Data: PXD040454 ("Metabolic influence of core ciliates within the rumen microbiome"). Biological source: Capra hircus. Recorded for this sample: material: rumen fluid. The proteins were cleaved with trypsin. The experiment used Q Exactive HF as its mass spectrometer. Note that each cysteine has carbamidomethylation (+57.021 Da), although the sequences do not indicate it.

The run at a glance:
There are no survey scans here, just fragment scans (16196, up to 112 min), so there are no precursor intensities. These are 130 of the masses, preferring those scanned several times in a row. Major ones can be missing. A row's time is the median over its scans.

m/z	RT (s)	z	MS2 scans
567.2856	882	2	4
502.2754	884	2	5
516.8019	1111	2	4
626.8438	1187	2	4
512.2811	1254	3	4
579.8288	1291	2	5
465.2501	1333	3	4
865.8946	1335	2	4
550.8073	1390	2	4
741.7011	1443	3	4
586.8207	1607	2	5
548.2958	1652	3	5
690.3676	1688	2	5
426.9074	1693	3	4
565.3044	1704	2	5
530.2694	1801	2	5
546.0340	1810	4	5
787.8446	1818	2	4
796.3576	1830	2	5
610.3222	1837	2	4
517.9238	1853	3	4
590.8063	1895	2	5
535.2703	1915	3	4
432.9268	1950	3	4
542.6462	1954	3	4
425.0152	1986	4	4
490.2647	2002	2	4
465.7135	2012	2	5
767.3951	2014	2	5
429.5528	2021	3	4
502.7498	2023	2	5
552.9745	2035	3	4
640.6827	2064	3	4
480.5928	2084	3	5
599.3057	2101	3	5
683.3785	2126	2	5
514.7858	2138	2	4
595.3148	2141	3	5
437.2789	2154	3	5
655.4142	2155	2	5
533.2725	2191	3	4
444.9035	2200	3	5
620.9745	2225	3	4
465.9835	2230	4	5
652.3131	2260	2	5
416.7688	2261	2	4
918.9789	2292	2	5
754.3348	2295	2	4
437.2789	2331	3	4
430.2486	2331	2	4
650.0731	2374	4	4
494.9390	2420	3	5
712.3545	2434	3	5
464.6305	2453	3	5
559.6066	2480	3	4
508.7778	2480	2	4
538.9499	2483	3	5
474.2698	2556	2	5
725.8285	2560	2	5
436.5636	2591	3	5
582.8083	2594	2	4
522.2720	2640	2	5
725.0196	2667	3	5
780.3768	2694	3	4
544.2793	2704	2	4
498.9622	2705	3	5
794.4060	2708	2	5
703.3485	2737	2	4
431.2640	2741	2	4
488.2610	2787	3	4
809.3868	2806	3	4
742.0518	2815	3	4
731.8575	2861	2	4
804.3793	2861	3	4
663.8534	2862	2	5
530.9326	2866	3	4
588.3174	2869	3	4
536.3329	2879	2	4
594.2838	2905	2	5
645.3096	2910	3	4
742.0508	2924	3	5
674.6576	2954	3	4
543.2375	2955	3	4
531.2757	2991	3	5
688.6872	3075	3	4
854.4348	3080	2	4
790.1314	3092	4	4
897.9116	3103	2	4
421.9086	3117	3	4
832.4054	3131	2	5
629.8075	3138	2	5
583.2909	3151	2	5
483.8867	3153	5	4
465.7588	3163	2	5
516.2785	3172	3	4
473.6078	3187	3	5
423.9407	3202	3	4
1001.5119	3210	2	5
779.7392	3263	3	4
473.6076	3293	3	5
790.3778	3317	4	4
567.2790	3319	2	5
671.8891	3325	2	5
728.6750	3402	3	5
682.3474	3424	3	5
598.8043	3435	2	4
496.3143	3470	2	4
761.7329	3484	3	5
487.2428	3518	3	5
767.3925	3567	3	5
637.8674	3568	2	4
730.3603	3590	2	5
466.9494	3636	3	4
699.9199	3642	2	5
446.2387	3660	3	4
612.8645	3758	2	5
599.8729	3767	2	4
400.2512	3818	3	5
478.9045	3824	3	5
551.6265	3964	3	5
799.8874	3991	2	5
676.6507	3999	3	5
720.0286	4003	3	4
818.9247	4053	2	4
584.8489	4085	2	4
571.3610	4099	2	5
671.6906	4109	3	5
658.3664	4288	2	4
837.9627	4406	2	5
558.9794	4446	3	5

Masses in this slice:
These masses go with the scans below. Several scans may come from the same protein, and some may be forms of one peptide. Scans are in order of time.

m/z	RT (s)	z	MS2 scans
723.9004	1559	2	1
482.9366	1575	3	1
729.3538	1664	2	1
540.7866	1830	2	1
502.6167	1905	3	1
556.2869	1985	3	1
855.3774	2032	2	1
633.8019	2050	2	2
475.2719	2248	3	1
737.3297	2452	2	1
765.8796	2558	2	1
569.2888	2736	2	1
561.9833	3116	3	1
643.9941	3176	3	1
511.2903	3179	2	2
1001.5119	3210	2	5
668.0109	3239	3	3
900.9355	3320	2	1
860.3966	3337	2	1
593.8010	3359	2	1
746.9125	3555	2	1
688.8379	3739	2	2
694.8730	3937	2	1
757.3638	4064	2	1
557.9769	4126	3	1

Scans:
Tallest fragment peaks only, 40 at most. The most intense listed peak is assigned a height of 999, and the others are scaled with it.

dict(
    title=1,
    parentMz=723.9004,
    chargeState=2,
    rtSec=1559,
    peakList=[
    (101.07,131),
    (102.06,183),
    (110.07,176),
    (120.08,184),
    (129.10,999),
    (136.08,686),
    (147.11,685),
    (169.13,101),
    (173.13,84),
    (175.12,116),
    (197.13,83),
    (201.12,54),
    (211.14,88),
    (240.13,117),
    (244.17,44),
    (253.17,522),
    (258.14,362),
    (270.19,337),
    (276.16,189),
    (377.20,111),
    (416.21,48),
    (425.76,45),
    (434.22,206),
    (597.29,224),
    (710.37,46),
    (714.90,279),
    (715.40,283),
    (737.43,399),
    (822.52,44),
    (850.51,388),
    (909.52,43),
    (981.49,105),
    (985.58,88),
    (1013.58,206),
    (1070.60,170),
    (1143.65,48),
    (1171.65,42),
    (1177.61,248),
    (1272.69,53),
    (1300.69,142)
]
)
Ion assignments:
y(1): 147.11
y(2): 276.16
y(3): 377.20
y(4): 434.22
y(5): 597.29
y(6): 710.37
y(9): 981.49
y(11): 1177.61
b(2): 270.19
b(7): 737.43
b(8): 850.51
b(8)^2+: 425.76
b(9): 1013.58
b(10): 1070.60
b(11): 1171.65
b(12): 1300.69
y(1)-18: 129.10
y(2)-18: 258.14
y(4)-18: 416.21
b(2)-17: 253.17
a(8): 822.52
a(9): 985.58
a(11): 1143.65
a(12): 1272.69
prec-18^2+: 714.90
int PV-28: 169.13
int PV: 197.13
Imm-E: 102.06
Imm-Y: 136.08
prec-18^2+ 13C: 715.40
Top hit: LRPVAAEIYGTEK
Assignment confidence: 0.99
Next best: n/a
From: Lactotransferrin (LTF, Q29477)

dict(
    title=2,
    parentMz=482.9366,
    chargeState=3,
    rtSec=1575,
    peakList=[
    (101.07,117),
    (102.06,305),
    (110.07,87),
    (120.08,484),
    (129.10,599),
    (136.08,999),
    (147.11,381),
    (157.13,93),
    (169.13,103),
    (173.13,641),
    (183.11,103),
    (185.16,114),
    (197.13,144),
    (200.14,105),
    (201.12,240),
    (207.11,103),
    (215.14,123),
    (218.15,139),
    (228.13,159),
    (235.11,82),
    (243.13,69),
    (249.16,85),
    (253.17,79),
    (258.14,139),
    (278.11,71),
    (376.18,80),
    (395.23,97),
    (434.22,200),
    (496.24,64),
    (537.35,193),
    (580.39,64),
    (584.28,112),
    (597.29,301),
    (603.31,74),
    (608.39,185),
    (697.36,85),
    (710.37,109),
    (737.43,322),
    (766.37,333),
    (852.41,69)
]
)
The same neutral mass as scan 1, at another charge and at about the same time. Shared peaks include that scan's b(7), y(1), y(4), y(5) and y(6).
Ion assignments:
y(1): 147.11
y(4): 434.22
y(5): 597.29
y(6): 710.37
b(5): 537.35
b(6): 608.39
b(7): 737.43
y(1)-18: 129.10
y(2)-18: 258.14
b(2)-17: 253.17
a(6): 580.39
Imm-E: 102.06
Imm-Y: 136.08
Top hit: LRPVAAEIYGTEK
Assignment confidence: 0.99
Next best: n/a
From: Lactotransferrin (LTF, Q29477)

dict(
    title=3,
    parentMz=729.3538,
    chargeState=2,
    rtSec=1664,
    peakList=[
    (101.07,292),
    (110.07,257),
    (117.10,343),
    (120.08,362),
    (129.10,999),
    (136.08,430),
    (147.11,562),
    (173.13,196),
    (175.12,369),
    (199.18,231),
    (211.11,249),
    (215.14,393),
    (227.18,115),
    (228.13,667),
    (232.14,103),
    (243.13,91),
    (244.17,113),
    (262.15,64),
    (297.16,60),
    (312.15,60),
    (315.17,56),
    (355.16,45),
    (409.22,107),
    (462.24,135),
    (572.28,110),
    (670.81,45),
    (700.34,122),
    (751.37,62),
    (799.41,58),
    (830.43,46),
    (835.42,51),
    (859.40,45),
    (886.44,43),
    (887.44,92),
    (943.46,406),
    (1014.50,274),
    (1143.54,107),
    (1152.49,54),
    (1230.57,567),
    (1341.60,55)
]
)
Ion assignments: no assignments
Top hit: not identified

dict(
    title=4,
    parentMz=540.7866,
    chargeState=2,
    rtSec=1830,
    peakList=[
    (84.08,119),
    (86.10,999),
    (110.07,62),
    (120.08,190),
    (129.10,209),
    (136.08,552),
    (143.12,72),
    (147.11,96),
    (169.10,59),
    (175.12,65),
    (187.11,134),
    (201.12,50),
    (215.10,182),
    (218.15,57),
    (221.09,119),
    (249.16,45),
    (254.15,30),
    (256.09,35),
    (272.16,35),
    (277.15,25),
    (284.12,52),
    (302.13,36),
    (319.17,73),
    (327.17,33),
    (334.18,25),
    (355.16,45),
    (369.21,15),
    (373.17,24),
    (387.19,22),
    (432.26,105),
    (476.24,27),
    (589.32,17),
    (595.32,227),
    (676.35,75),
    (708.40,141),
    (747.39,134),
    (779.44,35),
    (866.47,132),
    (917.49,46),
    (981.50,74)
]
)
Ion assignments:
y(1): 175.12
y(3): 319.17
y(4): 432.26
y(5): 595.32
y(6): 708.40
y(7): 779.44
y(8): 866.47
y(9): 981.50
b(2): 215.10
b(3): 302.13
b(4): 373.17
b(3)-18: 284.12
b(4)-18: 355.16
a(2): 187.11
int LY-28: 249.16
int SAL-18: 254.15
int SAL: 272.16
int LY: 277.15
int YLG: 334.18
int DSAL: 387.19
Imm-L/I: 86.10
Imm-Y: 136.08
Top hit: VDSALYLGSR
Assignment confidence: 0.99
Next best: n/a
From: Lactotransferrin (LTF, Q29477)

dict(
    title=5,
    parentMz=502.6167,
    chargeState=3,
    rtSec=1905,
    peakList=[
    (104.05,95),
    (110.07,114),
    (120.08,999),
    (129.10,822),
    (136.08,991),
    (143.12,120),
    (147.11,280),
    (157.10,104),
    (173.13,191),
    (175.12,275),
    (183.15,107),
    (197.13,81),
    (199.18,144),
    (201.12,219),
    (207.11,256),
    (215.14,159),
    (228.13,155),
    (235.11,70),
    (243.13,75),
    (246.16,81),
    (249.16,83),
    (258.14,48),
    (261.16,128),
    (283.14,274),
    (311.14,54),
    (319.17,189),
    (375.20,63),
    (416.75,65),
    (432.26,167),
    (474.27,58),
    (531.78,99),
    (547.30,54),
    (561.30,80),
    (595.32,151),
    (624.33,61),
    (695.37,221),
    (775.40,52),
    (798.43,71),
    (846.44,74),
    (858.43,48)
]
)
Compared with scan 4, this peptide measures about 425.27 Da heavier. Shared peaks include that scan's y(1), y(3), y(4) and y(5). Shifted by that mass: that scan's b(4) to 798.43 (b(8) here).
Ion assignments:
y(1): 175.12
y(3): 319.17
y(4): 432.26
y(5): 595.32
b(8): 798.43
y(10)-18^2+: 531.78
a(2): 183.15
int LGS: 258.14
Imm-Y: 136.08
Top hit: IPSKVDSALYLGSR
Assignment confidence: 0.90
Next best: n/a
From: Lactotransferrin (LTF, Q29477)

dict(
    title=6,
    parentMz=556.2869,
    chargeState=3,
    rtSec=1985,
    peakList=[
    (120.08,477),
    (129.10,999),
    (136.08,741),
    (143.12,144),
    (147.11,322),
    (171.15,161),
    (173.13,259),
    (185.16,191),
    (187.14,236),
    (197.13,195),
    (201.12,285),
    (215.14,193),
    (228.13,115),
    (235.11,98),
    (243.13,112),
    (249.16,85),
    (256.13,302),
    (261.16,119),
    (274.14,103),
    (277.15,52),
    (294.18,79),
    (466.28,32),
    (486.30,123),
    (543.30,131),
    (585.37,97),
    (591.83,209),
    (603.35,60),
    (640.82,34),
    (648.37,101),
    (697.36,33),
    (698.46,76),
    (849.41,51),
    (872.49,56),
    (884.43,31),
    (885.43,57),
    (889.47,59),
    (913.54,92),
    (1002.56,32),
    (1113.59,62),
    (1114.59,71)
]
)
Ion assignments: no assignments
Top hit: no confident match

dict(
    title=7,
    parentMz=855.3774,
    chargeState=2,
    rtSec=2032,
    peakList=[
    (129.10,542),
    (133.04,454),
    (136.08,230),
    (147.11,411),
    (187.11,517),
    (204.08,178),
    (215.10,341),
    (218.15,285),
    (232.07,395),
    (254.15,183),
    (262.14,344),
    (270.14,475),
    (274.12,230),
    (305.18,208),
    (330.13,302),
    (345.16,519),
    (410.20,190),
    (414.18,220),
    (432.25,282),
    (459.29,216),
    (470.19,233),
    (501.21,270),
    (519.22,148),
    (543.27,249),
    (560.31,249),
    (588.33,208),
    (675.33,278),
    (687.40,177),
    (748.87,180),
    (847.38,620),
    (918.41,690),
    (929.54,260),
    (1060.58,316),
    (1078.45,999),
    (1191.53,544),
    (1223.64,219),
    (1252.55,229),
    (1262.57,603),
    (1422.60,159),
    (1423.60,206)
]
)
Ion assignments:
y(1): 147.11
y(2): 262.14
y(4): 432.25
y(5): 560.31
y(6): 675.33
y(8): 847.38
y(9): 918.41
y(10): 1078.45
y(11): 1191.53
y(12): 1262.57
y(13): 1422.60
b(5): 519.22
y(1)-18: 129.10
y(5)-17: 543.27
b(3)-18: 270.14
b(5)-18: 501.21
int CA-28: 204.08
int CA: 232.07
int LC: 274.12
int LCA: 345.16
Imm-C(cam): 133.04
y(13) 13C: 1423.60
Top hit: SSLCALCAGDDQGLDK
Assignment confidence: 0.99
Next best: n/a
From: Lactotransferrin (LTF, Q29477)

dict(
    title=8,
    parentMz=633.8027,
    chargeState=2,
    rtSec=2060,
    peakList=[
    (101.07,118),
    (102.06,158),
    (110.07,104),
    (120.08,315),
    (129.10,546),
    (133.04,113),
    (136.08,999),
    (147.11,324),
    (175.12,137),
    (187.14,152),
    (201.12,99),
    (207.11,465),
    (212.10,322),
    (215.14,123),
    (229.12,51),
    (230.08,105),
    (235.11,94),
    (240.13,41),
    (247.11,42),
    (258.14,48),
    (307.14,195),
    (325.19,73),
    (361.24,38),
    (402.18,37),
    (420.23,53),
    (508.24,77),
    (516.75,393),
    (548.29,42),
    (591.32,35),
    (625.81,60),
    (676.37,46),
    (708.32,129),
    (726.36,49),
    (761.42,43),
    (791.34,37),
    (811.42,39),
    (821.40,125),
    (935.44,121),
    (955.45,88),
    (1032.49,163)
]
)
Ion assignments:
y(1): 147.11
y(2): 307.14
y(3): 420.23
y(4): 548.29
y(5): 708.32
y(6): 821.40
y(7): 935.44
y(8): 1032.49
y(8)^2+: 516.75
b(2): 235.11
y(1)-18: 129.10
y(8)-17^2+: 508.24
a(2): 207.11
int PN: 212.10
int PNL: 325.19
int LCQ: 402.18
int PNLCQL: 726.36
Imm-Q: 101.07
Imm-C(cam): 133.04
Imm-Y: 136.08
Top hit: AYPNLCQLCK
Assignment confidence: 0.99
Next best: n/a
From: Lactotransferrin (LTF, Q29477)

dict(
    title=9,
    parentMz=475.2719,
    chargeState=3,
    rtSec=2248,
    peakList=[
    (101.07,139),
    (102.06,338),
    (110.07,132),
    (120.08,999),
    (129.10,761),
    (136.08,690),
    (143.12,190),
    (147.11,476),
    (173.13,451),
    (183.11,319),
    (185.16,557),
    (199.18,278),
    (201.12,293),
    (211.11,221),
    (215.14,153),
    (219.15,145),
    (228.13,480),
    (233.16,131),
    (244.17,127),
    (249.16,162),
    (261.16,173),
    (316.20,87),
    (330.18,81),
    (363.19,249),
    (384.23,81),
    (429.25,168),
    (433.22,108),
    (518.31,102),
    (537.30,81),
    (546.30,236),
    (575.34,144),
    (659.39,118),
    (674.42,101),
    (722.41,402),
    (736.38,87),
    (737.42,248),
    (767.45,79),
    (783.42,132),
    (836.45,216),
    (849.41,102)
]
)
Ion assignments: no assignments
Top hit: unassigned

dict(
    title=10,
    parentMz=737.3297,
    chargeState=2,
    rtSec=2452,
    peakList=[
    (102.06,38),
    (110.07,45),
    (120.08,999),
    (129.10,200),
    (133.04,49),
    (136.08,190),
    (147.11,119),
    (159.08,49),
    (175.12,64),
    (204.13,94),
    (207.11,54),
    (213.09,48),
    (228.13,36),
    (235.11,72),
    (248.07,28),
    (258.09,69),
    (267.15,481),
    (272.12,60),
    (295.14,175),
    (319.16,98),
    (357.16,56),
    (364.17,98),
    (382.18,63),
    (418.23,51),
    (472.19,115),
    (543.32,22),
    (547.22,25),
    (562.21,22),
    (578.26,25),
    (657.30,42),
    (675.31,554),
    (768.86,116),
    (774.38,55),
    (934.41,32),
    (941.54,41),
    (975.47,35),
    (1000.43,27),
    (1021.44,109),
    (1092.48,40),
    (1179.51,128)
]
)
Ion assignments:
y(1): 147.11
y(2): 204.13
y(3): 319.16
y(4): 418.23
y(5): 578.26
y(6): 675.31
y(7): 774.38
y(8): 934.41
y(9): 1021.44
y(10): 1092.48
y(11): 1179.51
b(2): 295.14
b(3): 382.18
y(1)-18: 129.10
y(6)-18: 657.30
b(3)-18: 364.17
a(2): 267.15
int SA: 159.08
int FS-28: 207.11
int FS: 235.11
int SC: 248.07
int PC: 258.09
int VDG: 272.12
int CVP: 357.16
int PCVD: 472.19
Imm-F: 120.08
Imm-C(cam): 133.04
Top hit: FFSASCVPCVDGK
Assignment confidence: 0.99
Next best: n/a
From: Lactotransferrin (LTF, Q29477)

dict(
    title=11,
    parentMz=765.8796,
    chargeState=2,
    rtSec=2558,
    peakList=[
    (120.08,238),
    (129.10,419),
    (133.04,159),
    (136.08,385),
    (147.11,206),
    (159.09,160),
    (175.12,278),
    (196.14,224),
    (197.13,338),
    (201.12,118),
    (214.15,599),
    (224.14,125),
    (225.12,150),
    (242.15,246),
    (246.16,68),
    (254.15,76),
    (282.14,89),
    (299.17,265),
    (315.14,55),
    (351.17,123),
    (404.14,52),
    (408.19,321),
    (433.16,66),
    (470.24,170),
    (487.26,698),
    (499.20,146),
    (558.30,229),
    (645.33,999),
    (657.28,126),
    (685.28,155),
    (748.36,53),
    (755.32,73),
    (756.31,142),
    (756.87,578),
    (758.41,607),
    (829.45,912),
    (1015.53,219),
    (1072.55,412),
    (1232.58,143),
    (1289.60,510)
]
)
Ion assignments:
y(1): 175.12
y(2): 246.16
y(5): 487.26
y(6): 558.30
y(7): 645.33
y(8): 758.41
y(9): 829.45
y(10): 1015.53
y(11): 1072.55
y(12): 1232.58
y(13): 1289.60
b(2): 242.15
b(3): 299.17
y(5)-17: 470.24
b(2)-18: 224.14
b(2)-17: 225.12
b(3)-17: 282.14
b(5)-17: 499.20
b(6)-17: 685.28
b(7)-18: 755.32
b(7)-17: 756.31
a(2): 214.15
prec-18^2+: 756.87
int IS: 201.12
int GWA: 315.14
int CGW: 404.14
Imm-C(cam): 133.04
Imm-W: 159.09
Top hit: QLGCGWAISAPGSAR
Assignment confidence: 0.99
Next best: n/a
From: Scavenger receptor cysteine-rich domain-containing protein DMBT1 (A0A452E6T8)

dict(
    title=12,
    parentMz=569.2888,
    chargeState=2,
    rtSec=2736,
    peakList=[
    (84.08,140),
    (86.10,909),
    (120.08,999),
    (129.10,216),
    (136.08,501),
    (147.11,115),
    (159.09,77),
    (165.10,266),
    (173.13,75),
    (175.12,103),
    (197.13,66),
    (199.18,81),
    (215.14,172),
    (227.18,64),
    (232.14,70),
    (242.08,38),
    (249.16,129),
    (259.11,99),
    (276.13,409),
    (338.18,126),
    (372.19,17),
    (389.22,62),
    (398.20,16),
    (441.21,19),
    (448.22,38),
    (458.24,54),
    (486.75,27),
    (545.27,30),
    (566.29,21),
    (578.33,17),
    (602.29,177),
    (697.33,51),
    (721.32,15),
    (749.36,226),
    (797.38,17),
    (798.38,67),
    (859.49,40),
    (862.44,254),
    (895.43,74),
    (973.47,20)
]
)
Ion assignments:
y(1): 175.12
y(2): 232.14
y(4): 458.24
y(5): 545.27
y(6): 602.29
y(7): 749.36
y(8): 862.44
b(2): 276.13
b(3): 389.22
y(4)-17: 441.21
y(9)-17: 973.47
y(9)-18^2+: 486.75
b(2)-17: 259.11
b(3)-17: 372.19
Imm-L/I: 86.10
Imm-F: 120.08
Top hit: FQLFGSPEGR
Assignment confidence: 0.99
Next best: n/a
From: Lactotransferrin (LTF, Q29477)

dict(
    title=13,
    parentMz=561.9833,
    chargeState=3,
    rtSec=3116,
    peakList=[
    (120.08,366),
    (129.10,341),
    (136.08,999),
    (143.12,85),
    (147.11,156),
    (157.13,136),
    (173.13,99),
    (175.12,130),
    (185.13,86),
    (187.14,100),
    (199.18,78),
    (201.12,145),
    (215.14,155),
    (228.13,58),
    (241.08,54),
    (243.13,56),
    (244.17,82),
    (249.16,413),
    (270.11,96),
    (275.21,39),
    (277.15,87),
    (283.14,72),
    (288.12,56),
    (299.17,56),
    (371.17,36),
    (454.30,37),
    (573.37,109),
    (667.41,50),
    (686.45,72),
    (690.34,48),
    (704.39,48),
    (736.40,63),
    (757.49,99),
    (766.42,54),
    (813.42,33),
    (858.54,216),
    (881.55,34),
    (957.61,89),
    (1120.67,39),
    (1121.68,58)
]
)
Ion assignments:
y(1): 147.11
y(2): 275.21
y(5): 573.37
y(6): 686.45
y(7): 757.49
y(8): 858.54
y(9): 957.61
y(10): 1120.67
y(13)^2+: 704.39
b(2): 277.15
y(1)-18: 129.10
a(2): 249.16
int AI-28: 157.13
int VT-28: 173.13
int AI: 185.13
int VT: 201.12
int NL: 228.13
int GTE-18: 270.11
int GTE: 288.12
int IAN: 299.17
Imm-Y: 136.08
Top hit: YLGTEYVTAIANLKK
Assignment confidence: 0.99
Next best: n/a
From: Lactotransferrin (LTF, Q29477)

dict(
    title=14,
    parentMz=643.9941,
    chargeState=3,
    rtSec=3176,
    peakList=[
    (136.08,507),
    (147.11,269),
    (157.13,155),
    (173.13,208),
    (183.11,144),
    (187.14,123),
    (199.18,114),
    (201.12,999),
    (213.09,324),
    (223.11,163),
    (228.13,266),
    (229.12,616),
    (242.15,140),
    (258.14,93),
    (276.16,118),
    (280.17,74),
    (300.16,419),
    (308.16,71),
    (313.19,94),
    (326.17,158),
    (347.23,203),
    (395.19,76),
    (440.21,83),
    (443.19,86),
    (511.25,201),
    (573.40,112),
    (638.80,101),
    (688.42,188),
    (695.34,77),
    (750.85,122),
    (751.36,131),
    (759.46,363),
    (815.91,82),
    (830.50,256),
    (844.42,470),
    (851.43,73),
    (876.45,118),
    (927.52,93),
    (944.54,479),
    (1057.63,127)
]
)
Ion assignments:
y(1): 147.11
y(2): 276.16
y(7): 844.42
y(11)^2+: 638.80
y(12)^2+: 695.34
y(14)^2+: 815.91
y(15)^2+: 851.43
b(2): 229.12
b(3): 300.16
y(2)-18: 258.14
y(13)-17^2+: 750.85
a(2): 201.12
int DP: 213.09
int IQ: 242.15
int AIQ: 313.19
int LDP: 326.17
y(13)-17^2+ 13C: 751.36
Top hit: DLAIQLGM[Oxidation]LDPAERDEK
Assignment confidence: 0.90
Next best: n/a
From: Thioredoxin domain-containing protein (A0A8C2R650)

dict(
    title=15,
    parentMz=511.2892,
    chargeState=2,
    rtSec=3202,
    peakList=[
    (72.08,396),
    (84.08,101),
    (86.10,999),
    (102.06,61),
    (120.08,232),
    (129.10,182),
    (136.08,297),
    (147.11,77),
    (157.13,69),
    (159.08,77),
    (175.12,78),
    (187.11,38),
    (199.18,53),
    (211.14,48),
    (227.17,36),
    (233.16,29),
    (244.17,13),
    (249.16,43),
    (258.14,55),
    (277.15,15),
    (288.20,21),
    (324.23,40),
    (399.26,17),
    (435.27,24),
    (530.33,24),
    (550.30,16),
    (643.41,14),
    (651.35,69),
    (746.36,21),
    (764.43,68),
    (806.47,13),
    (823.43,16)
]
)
Ion assignments:
y(1): 175.12
y(2): 288.20
y(3): 435.27
y(4): 550.30
y(5): 651.35
y(6): 764.43
b(2): 258.14
Imm-K-17: 84.08
Imm-L/I: 86.10
Imm-E: 102.06
Imm-F: 120.08
Top hit: KELTDFLR
Assignment confidence: 0.99
Next best: n/a
From: E3 ubiquitin-protein ligase DZIP3 (A0A8C2NEI3)

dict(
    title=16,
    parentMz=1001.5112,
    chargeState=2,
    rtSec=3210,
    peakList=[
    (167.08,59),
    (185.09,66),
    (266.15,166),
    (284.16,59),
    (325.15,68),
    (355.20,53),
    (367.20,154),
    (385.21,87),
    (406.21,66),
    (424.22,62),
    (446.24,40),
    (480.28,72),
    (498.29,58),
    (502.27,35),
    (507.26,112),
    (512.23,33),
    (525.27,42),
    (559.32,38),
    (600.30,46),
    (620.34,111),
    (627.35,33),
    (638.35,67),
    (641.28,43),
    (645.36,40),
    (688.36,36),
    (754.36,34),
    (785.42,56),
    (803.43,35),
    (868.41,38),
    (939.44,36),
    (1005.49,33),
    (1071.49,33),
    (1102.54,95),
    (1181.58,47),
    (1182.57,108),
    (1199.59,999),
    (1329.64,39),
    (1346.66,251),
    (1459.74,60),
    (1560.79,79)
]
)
Ion assignments:
y(4): 446.24
y(5): 559.32
y(6): 688.36
y(9): 1005.49
y(10): 1102.54
y(11): 1199.59
y(11)^2+: 600.30
y(12): 1346.66
y(13): 1459.74
y(14): 1560.79
b(8): 803.43
y(11)-18: 1181.58
y(11)-17: 1182.57
y(12)-17: 1329.64
b(4)-18: 325.15
b(5)-18: 424.22
b(6)-18: 525.27
b(7)-18: 638.35
b(8)-18: 785.42
int PS-18: 167.08
int PS: 185.09
int PSV-18: 266.15
int PSV: 284.16
int APSV: 355.20
int PSVT: 385.21
int PSVTL: 498.29
int PPSTE: 512.23
int PPSTEE: 641.28
int PSVTLF: 645.36
Top hit: SAPSVTLFPPSTEELNANK
Assignment confidence: 0.98
Next best: n/a
From: Ig-like domain-containing protein (A0A8C2RJE4)

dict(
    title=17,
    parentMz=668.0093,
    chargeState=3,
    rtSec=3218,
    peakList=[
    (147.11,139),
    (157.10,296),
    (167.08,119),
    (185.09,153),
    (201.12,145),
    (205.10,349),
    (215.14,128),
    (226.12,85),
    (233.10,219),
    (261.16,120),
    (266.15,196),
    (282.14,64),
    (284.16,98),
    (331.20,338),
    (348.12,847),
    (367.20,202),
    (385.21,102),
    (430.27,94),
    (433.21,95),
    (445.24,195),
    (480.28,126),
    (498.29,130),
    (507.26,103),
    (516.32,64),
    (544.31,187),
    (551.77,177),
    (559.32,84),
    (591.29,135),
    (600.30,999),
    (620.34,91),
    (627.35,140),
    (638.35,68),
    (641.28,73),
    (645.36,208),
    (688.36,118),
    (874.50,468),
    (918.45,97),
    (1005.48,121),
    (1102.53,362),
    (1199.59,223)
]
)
The same neutral mass as scan 16, in a different charge state and at about the same time. Recurring here: scan 16's y(5), y(6), y(9), y(10), y(11) and y(11)^2+.
Ion assignments:
y(1): 147.11
y(2): 261.16
y(5): 559.32
y(6): 688.36
y(8): 918.45
y(9): 1005.48
y(10): 1102.53
y(10)^2+: 551.77
y(11): 1199.59
y(11)^2+: 600.30
y(11)-18^2+: 591.29
b(7)-18: 638.35
int PSV-18: 266.15
int PPS: 282.14
int PSV: 284.16
int PSVT: 385.21
int PSVTL: 498.29
int PPSTEE: 641.28
int PSVTLF: 645.36
Top hit: SAPSVTLFPPSTEELNANK
Assignment confidence: 0.90
Next best: n/a
From: Ig-like domain-containing protein (A0A8C2RJE4)

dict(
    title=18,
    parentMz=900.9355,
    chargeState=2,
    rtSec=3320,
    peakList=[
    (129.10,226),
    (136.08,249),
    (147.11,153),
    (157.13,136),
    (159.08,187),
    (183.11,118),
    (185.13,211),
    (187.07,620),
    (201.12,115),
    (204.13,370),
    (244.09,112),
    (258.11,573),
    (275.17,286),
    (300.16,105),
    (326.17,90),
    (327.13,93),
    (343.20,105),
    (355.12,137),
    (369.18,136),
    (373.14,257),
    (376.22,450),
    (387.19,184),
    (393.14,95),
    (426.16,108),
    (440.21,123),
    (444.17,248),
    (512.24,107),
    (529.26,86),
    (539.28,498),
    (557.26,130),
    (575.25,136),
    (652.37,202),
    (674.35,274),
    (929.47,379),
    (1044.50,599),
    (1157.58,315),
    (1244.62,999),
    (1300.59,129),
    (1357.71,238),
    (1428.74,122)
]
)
Ion assignments:
y(1): 147.11
y(2): 204.13
y(3): 275.17
y(4): 376.22
y(5): 539.28
y(6): 652.37
y(9): 929.47
y(10): 1044.50
y(11): 1157.58
y(12): 1244.62
y(13): 1357.71
y(14): 1428.74
b(2): 187.07
b(3): 258.11
b(4): 373.14
b(5): 444.17
b(6): 557.26
y(1)-18: 129.10
b(4)-18: 355.12
b(5)-18: 426.16
a(2): 159.08
a(6): 529.26
int AL-28: 157.13
int LS-18: 183.11
int AL: 185.13
int LS: 201.12
int DAL: 300.16
int DALS: 387.19
int DGGY: 393.14
Imm-Y: 136.08
Top hit: GEADALSLDGGYIYTAGK
Assignment confidence: 0.99
Next best: n/a
From: Lactotransferrin (LTF, Q29477)

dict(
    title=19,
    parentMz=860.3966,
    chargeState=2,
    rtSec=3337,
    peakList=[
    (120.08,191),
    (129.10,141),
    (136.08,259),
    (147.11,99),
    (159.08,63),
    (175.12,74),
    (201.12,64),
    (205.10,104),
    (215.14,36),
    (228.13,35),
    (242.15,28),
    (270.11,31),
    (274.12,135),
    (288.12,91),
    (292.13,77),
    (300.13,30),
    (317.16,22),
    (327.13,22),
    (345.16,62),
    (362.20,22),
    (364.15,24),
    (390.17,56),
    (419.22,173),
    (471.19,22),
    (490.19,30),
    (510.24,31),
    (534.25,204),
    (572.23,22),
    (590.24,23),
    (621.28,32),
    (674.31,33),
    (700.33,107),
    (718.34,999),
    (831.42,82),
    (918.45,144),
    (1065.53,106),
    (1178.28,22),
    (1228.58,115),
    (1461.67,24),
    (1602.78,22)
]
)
Ion assignments:
y(1): 147.11
y(3): 362.20
y(4): 419.22
y(5): 534.25
y(6): 621.28
y(7): 718.34
y(8): 831.42
y(9): 918.45
y(10): 1065.53
y(11): 1228.58
b(2): 205.10
b(3): 292.13
y(1)-18: 129.10
y(7)-18: 700.33
b(3)-18: 274.12
b(4)-18: 345.16
int SA: 159.08
int SI: 201.12
int SAE-18: 270.11
int SAE: 288.12
int AEY: 364.15
int PSN[Deamidated]GN: 471.19
int PSN[Deamidated]GNT: 572.23
Imm-F: 120.08
Imm-Y: 136.08
Top hit: GFSAEYFSIPSN[Deamidated]GNTK
Assignment confidence: 0.99
Next best: n/a
From: Scavenger receptor cysteine-rich domain-containing protein DMBT1 (A0A452E6T8)

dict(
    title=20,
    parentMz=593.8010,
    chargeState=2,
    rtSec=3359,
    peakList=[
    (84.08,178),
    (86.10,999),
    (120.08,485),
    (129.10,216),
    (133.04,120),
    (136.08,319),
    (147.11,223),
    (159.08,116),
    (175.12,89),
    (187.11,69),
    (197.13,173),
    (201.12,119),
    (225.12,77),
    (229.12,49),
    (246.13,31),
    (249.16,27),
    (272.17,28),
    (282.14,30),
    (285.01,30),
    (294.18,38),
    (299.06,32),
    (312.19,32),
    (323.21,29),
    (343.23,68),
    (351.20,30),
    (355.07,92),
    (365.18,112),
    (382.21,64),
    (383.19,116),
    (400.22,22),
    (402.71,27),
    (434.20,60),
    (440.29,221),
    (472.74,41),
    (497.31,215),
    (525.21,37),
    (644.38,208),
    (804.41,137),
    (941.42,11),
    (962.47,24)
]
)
Ion assignments:
y(1): 147.11
y(3): 343.23
y(4): 440.29
y(5): 497.31
y(5)^2+: 249.16
y(6): 644.38
y(7): 804.41
y(7)^2+: 402.71
y(9): 962.47
b(2): 225.12
b(3): 282.14
b(4): 383.19
b(9): 941.42
y(1)-18: 129.10
y(9)-18^2+: 472.74
b(4)-18: 365.18
b(5)-18: 525.21
a(2): 197.13
int GT: 159.08
int PPV: 294.18
int GPPV: 351.20
Imm-K-17: 84.08
Imm-L/I: 86.10
Imm-F: 120.08
Imm-C(cam): 133.04
Top hit: [Gln->pyro-Glu]-QIGTCFGPPVK
Assignment confidence: 0.99
Next best: n/a
From: Beta-defensin 1 (DEFB1, O97946)

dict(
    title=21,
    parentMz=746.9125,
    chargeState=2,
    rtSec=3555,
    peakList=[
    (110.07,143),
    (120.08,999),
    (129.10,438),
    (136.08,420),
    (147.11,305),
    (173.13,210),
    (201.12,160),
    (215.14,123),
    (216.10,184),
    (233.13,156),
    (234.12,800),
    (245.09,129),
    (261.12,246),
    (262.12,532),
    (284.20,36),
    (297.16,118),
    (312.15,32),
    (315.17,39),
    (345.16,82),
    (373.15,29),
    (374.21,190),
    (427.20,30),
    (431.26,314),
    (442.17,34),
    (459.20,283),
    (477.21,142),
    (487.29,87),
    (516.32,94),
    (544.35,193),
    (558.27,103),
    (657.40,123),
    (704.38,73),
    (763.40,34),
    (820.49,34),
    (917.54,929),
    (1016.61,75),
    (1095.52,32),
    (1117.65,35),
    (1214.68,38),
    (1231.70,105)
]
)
Ion assignments:
y(1): 147.11
y(4): 431.26
y(5): 544.35
y(7): 820.49
y(8): 917.54
y(9): 1016.61
y(10): 1117.65
y(11): 1231.70
b(2): 262.12
b(4): 477.21
y(1)-18: 129.10
y(11)-17: 1214.68
b(2)-17: 245.09
b(4)-18: 459.20
b(5)-18: 558.27
a(2): 234.12
int TV-28: 173.13
int TV: 201.12
int NT: 216.10
int PY-28: 233.13
int PY: 261.12
int IIG: 284.20
int NTV-18: 297.16
int NTV: 315.17
int PYI: 374.21
int PYII: 487.29
int PYIIGI: 657.40
Imm-F: 120.08
Imm-Y: 136.08
Top hit: NFNTVPYIIGINK
Assignment confidence: 0.99
Next best: n/a
From: Carboxylic ester hydrolase (LOC102188340, A0A452G5N9)

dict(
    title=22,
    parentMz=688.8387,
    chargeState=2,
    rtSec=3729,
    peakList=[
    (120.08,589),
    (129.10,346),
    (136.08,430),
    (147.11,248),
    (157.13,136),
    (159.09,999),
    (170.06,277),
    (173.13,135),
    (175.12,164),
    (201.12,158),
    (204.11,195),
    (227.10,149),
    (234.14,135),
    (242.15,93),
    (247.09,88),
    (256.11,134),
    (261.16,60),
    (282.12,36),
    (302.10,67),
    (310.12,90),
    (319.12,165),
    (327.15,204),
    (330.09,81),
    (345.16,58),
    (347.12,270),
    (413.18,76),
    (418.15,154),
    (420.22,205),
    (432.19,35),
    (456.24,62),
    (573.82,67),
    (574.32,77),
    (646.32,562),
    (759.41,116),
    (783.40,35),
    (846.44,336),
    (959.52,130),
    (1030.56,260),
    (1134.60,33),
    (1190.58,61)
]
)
Ion assignments:
y(1): 147.11
y(2): 234.14
y(3): 420.22
y(5): 646.32
y(6): 759.41
y(7): 846.44
y(8): 959.52
y(9): 1030.56
y(10): 1190.58
b(2): 347.12
b(3): 418.15
y(1)-18: 129.10
a(2): 319.12
int IS-28: 173.13
int IS: 201.12
int PE: 227.10
int CAI: 345.16
int PEW: 413.18
int CAIS: 432.19
Imm-W: 159.09
Top hit: WCAISLPEWSK
Assignment confidence: 0.99
Next best: n/a
From: Lactotransferrin (LTF, Q29477)

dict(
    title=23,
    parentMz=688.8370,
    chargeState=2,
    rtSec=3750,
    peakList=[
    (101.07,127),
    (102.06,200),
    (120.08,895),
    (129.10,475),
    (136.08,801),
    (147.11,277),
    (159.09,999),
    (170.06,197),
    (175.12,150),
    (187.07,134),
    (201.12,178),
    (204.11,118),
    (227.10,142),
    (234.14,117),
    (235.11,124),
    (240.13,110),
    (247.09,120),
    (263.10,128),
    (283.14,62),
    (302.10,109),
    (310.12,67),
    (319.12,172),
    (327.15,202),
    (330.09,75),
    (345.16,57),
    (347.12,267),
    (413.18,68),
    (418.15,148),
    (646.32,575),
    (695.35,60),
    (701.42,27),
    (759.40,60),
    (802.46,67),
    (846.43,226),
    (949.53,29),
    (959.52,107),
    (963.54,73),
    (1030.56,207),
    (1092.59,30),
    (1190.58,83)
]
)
Same precursor as scan 22 and at about the same time. The peaks in common include scan 22's y(1), y(2), y(5), y(6), y(7), y(8), y(9) and y(10).
Ion assignments:
y(1): 147.11
y(2): 234.14
y(5): 646.32
y(6): 759.40
y(7): 846.43
y(8): 959.52
y(9): 1030.56
y(10): 1190.58
b(2): 347.12
b(3): 418.15
y(1)-18: 129.10
a(2): 319.12
int IS: 201.12
int PE: 227.10
int CAI: 345.16
int PEW: 413.18
Imm-E: 102.06
Imm-W: 159.09
Top hit: WCAISLPEWSK
Assignment confidence: 0.99
Next best: n/a
From: Lactotransferrin (LTF, Q29477)

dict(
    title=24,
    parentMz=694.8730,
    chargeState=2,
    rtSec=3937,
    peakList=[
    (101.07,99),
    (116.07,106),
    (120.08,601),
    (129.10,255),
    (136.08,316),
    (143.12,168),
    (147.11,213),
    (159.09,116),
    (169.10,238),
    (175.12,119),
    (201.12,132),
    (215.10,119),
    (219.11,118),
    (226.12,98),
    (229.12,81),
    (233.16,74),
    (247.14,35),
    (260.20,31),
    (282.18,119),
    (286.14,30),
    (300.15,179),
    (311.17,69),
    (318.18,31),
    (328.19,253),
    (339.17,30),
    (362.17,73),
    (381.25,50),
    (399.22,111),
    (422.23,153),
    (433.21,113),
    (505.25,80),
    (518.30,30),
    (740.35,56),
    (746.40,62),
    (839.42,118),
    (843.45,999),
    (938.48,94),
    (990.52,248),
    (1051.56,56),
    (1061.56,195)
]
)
Ion assignments:
y(1): 175.12
y(4): 505.25
y(6): 746.40
y(7): 843.45
y(7)^2+: 422.23
y(8): 990.52
y(9): 1061.56
b(2): 215.10
b(3): 328.19
b(4): 399.22
int DI-28: 201.12
int AF: 219.11
int PQ: 226.12
int DI: 229.12
int DIA: 300.15
Imm-Q: 101.07
Imm-F: 120.08
Top hit: VDIAFPQLGLCR
Assignment confidence: 0.99
Next best: n/a
From: WAP four-disulfide core domain protein 2 (WFDC2, A0A452FVT0)
Looks chimeric with: GLPALVVYDDLSK (2+), giving y(1) 147.11, y(6) 740.35, y(7) 839.42, y(8) 938.48, y(9) 1051.56

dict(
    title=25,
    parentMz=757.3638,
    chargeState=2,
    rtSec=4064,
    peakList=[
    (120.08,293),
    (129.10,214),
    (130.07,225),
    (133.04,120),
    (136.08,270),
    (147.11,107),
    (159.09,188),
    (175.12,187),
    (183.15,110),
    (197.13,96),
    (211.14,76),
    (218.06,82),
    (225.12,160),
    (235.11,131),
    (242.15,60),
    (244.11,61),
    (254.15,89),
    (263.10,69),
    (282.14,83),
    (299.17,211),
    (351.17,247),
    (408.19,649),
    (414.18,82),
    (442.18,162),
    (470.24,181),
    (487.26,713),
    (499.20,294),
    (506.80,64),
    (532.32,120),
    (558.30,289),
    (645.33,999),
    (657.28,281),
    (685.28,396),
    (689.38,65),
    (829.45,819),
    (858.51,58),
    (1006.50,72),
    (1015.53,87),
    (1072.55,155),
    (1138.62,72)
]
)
Relative to scan 11, this peptide measures about 17.03 Da lighter. Recurring here: scan 11's y(1), y(5), y(6), y(7), y(9), y(10) and y(11). Moved by the same mass: scan 11's b(2) to 225.12, b(3) to 282.14.
Ion assignments:
y(1): 175.12
y(5): 487.26
y(6): 558.30
y(7): 645.33
y(9): 829.45
y(10): 1015.53
y(11): 1072.55
b(2): 225.12
b(3): 282.14
b(4): 442.18
b(5): 499.20
b(6): 685.28
y(5)-17: 470.24
a(2): 197.13
a(3): 254.15
a(4): 414.18
a(6): 657.28
int GC: 218.06
int GW: 244.11
Imm-C(cam): 133.04
Imm-W: 159.09
Top hit: [Gln->pyro-Glu]-QLGCGWAISAPGSAR
Assignment confidence: 0.99
Next best: n/a
From: Scavenger receptor cysteine-rich domain-containing protein DMBT1 (A0A452E6T8)

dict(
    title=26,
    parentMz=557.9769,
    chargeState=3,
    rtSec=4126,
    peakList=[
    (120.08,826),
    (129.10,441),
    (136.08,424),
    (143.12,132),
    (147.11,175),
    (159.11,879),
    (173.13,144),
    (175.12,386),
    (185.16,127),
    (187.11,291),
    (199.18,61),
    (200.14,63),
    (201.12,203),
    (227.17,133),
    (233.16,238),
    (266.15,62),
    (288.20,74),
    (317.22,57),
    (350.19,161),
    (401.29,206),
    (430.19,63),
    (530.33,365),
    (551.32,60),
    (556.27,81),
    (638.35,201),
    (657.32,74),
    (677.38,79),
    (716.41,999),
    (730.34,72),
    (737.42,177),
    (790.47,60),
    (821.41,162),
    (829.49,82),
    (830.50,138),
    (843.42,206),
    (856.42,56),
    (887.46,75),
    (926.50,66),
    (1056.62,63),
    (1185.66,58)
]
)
Ion assignments:
y(1): 175.12
y(2): 288.20
y(3): 401.29
y(4): 530.33
y(5): 716.41
y(6): 829.49
y(8): 1056.62
y(9): 1185.66
b(2): 187.11
b(7): 730.34
b(8): 843.42
y(5)-17^2+: 350.19
y(11)-17^2+: 677.38
a(2): 159.11
int LI-28: 199.18
int LI: 227.17
int DGKE: 430.19
Top hit: SVDGKENLIWELLR
Assignment confidence: 0.99
Next best: n/a
From: Lactotransferrin (LTF, Q29477)

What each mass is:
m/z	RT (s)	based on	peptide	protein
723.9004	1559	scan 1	LRPVAAEIYGTEK	LTF
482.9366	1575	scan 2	LRPVAAEIYGTEK	LTF
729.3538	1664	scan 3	unknown	-
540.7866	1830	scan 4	VDSALYLGSR	LTF
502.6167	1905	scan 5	IPSKVDSALYLGSR	LTF
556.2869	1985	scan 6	unknown	-
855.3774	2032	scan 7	SSLCALCAGDDQGLDK	LTF
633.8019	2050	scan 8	AYPNLCQLCK	LTF
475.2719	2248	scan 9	unknown	-
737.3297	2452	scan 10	FFSASCVPCVDGK	LTF
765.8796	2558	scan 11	QLGCGWAISAPGSAR	Scavenger receptor cysteine-rich domain-containing protein DMBT1 (A0A452E6T8)
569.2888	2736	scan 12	FQLFGSPEGR	LTF
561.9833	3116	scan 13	YLGTEYVTAIANLKK	LTF
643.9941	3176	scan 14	DLAIQLGM[Oxidation]LDPAERDEK	Thioredoxin domain-containing protein (A0A8C2R650)
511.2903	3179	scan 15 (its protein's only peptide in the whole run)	KELTDFLR	E3 ubiquitin-protein ligase DZIP3 (A0A8C2NEI3) (rests on one peptide)
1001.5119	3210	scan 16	SAPSVTLFPPSTEELNANK	Ig-like domain-containing protein (A0A8C2RJE4)
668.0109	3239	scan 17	SAPSVTLFPPSTEELNANK	Ig-like domain-containing protein (A0A8C2RJE4)
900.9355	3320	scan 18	GEADALSLDGGYIYTAGK	LTF
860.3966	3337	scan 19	GFSAEYFSIPSN[Deamidated]GNTK	Scavenger receptor cysteine-rich domain-containing protein DMBT1 (A0A452E6T8)
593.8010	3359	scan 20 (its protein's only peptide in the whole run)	[Gln->pyro-Glu]-QIGTCFGPPVK	DEFB1 (rests on one peptide)
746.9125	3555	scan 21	NFNTVPYIIGINK	Carboxylic ester hydrolase (A0A452G5N9)
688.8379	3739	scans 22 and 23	WCAISLPEWSK	LTF
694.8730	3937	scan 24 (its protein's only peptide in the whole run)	VDIAFPQLGLCR	WFDC2 (rests on one peptide)
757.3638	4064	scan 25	[Gln->pyro-Glu]-QLGCGWAISAPGSAR	Scavenger receptor cysteine-rich domain-containing protein DMBT1 (A0A452E6T8)
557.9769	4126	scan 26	SVDGKENLIWELLR	LTF

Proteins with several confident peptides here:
- Scans 1, 2, 4, 5, 7, 8, 10, 12, 13, 18, 22, 23 and 26: 11 peptides of Lactotransferrin (LTF, Q29477). These scans cover residues 27-37, 93-105, 171-193, 278-291, 305-314, 329-342, 406-423, 518-533 and 679-693 of its 708 residues.
- Scans 11, 19 and 25: 2 peptides of Scavenger receptor cysteine-rich domain-containing protein DMBT1 (A0A452E6T8). These scans cover residues 84-98 and 1042-1057 of its 1353 residues.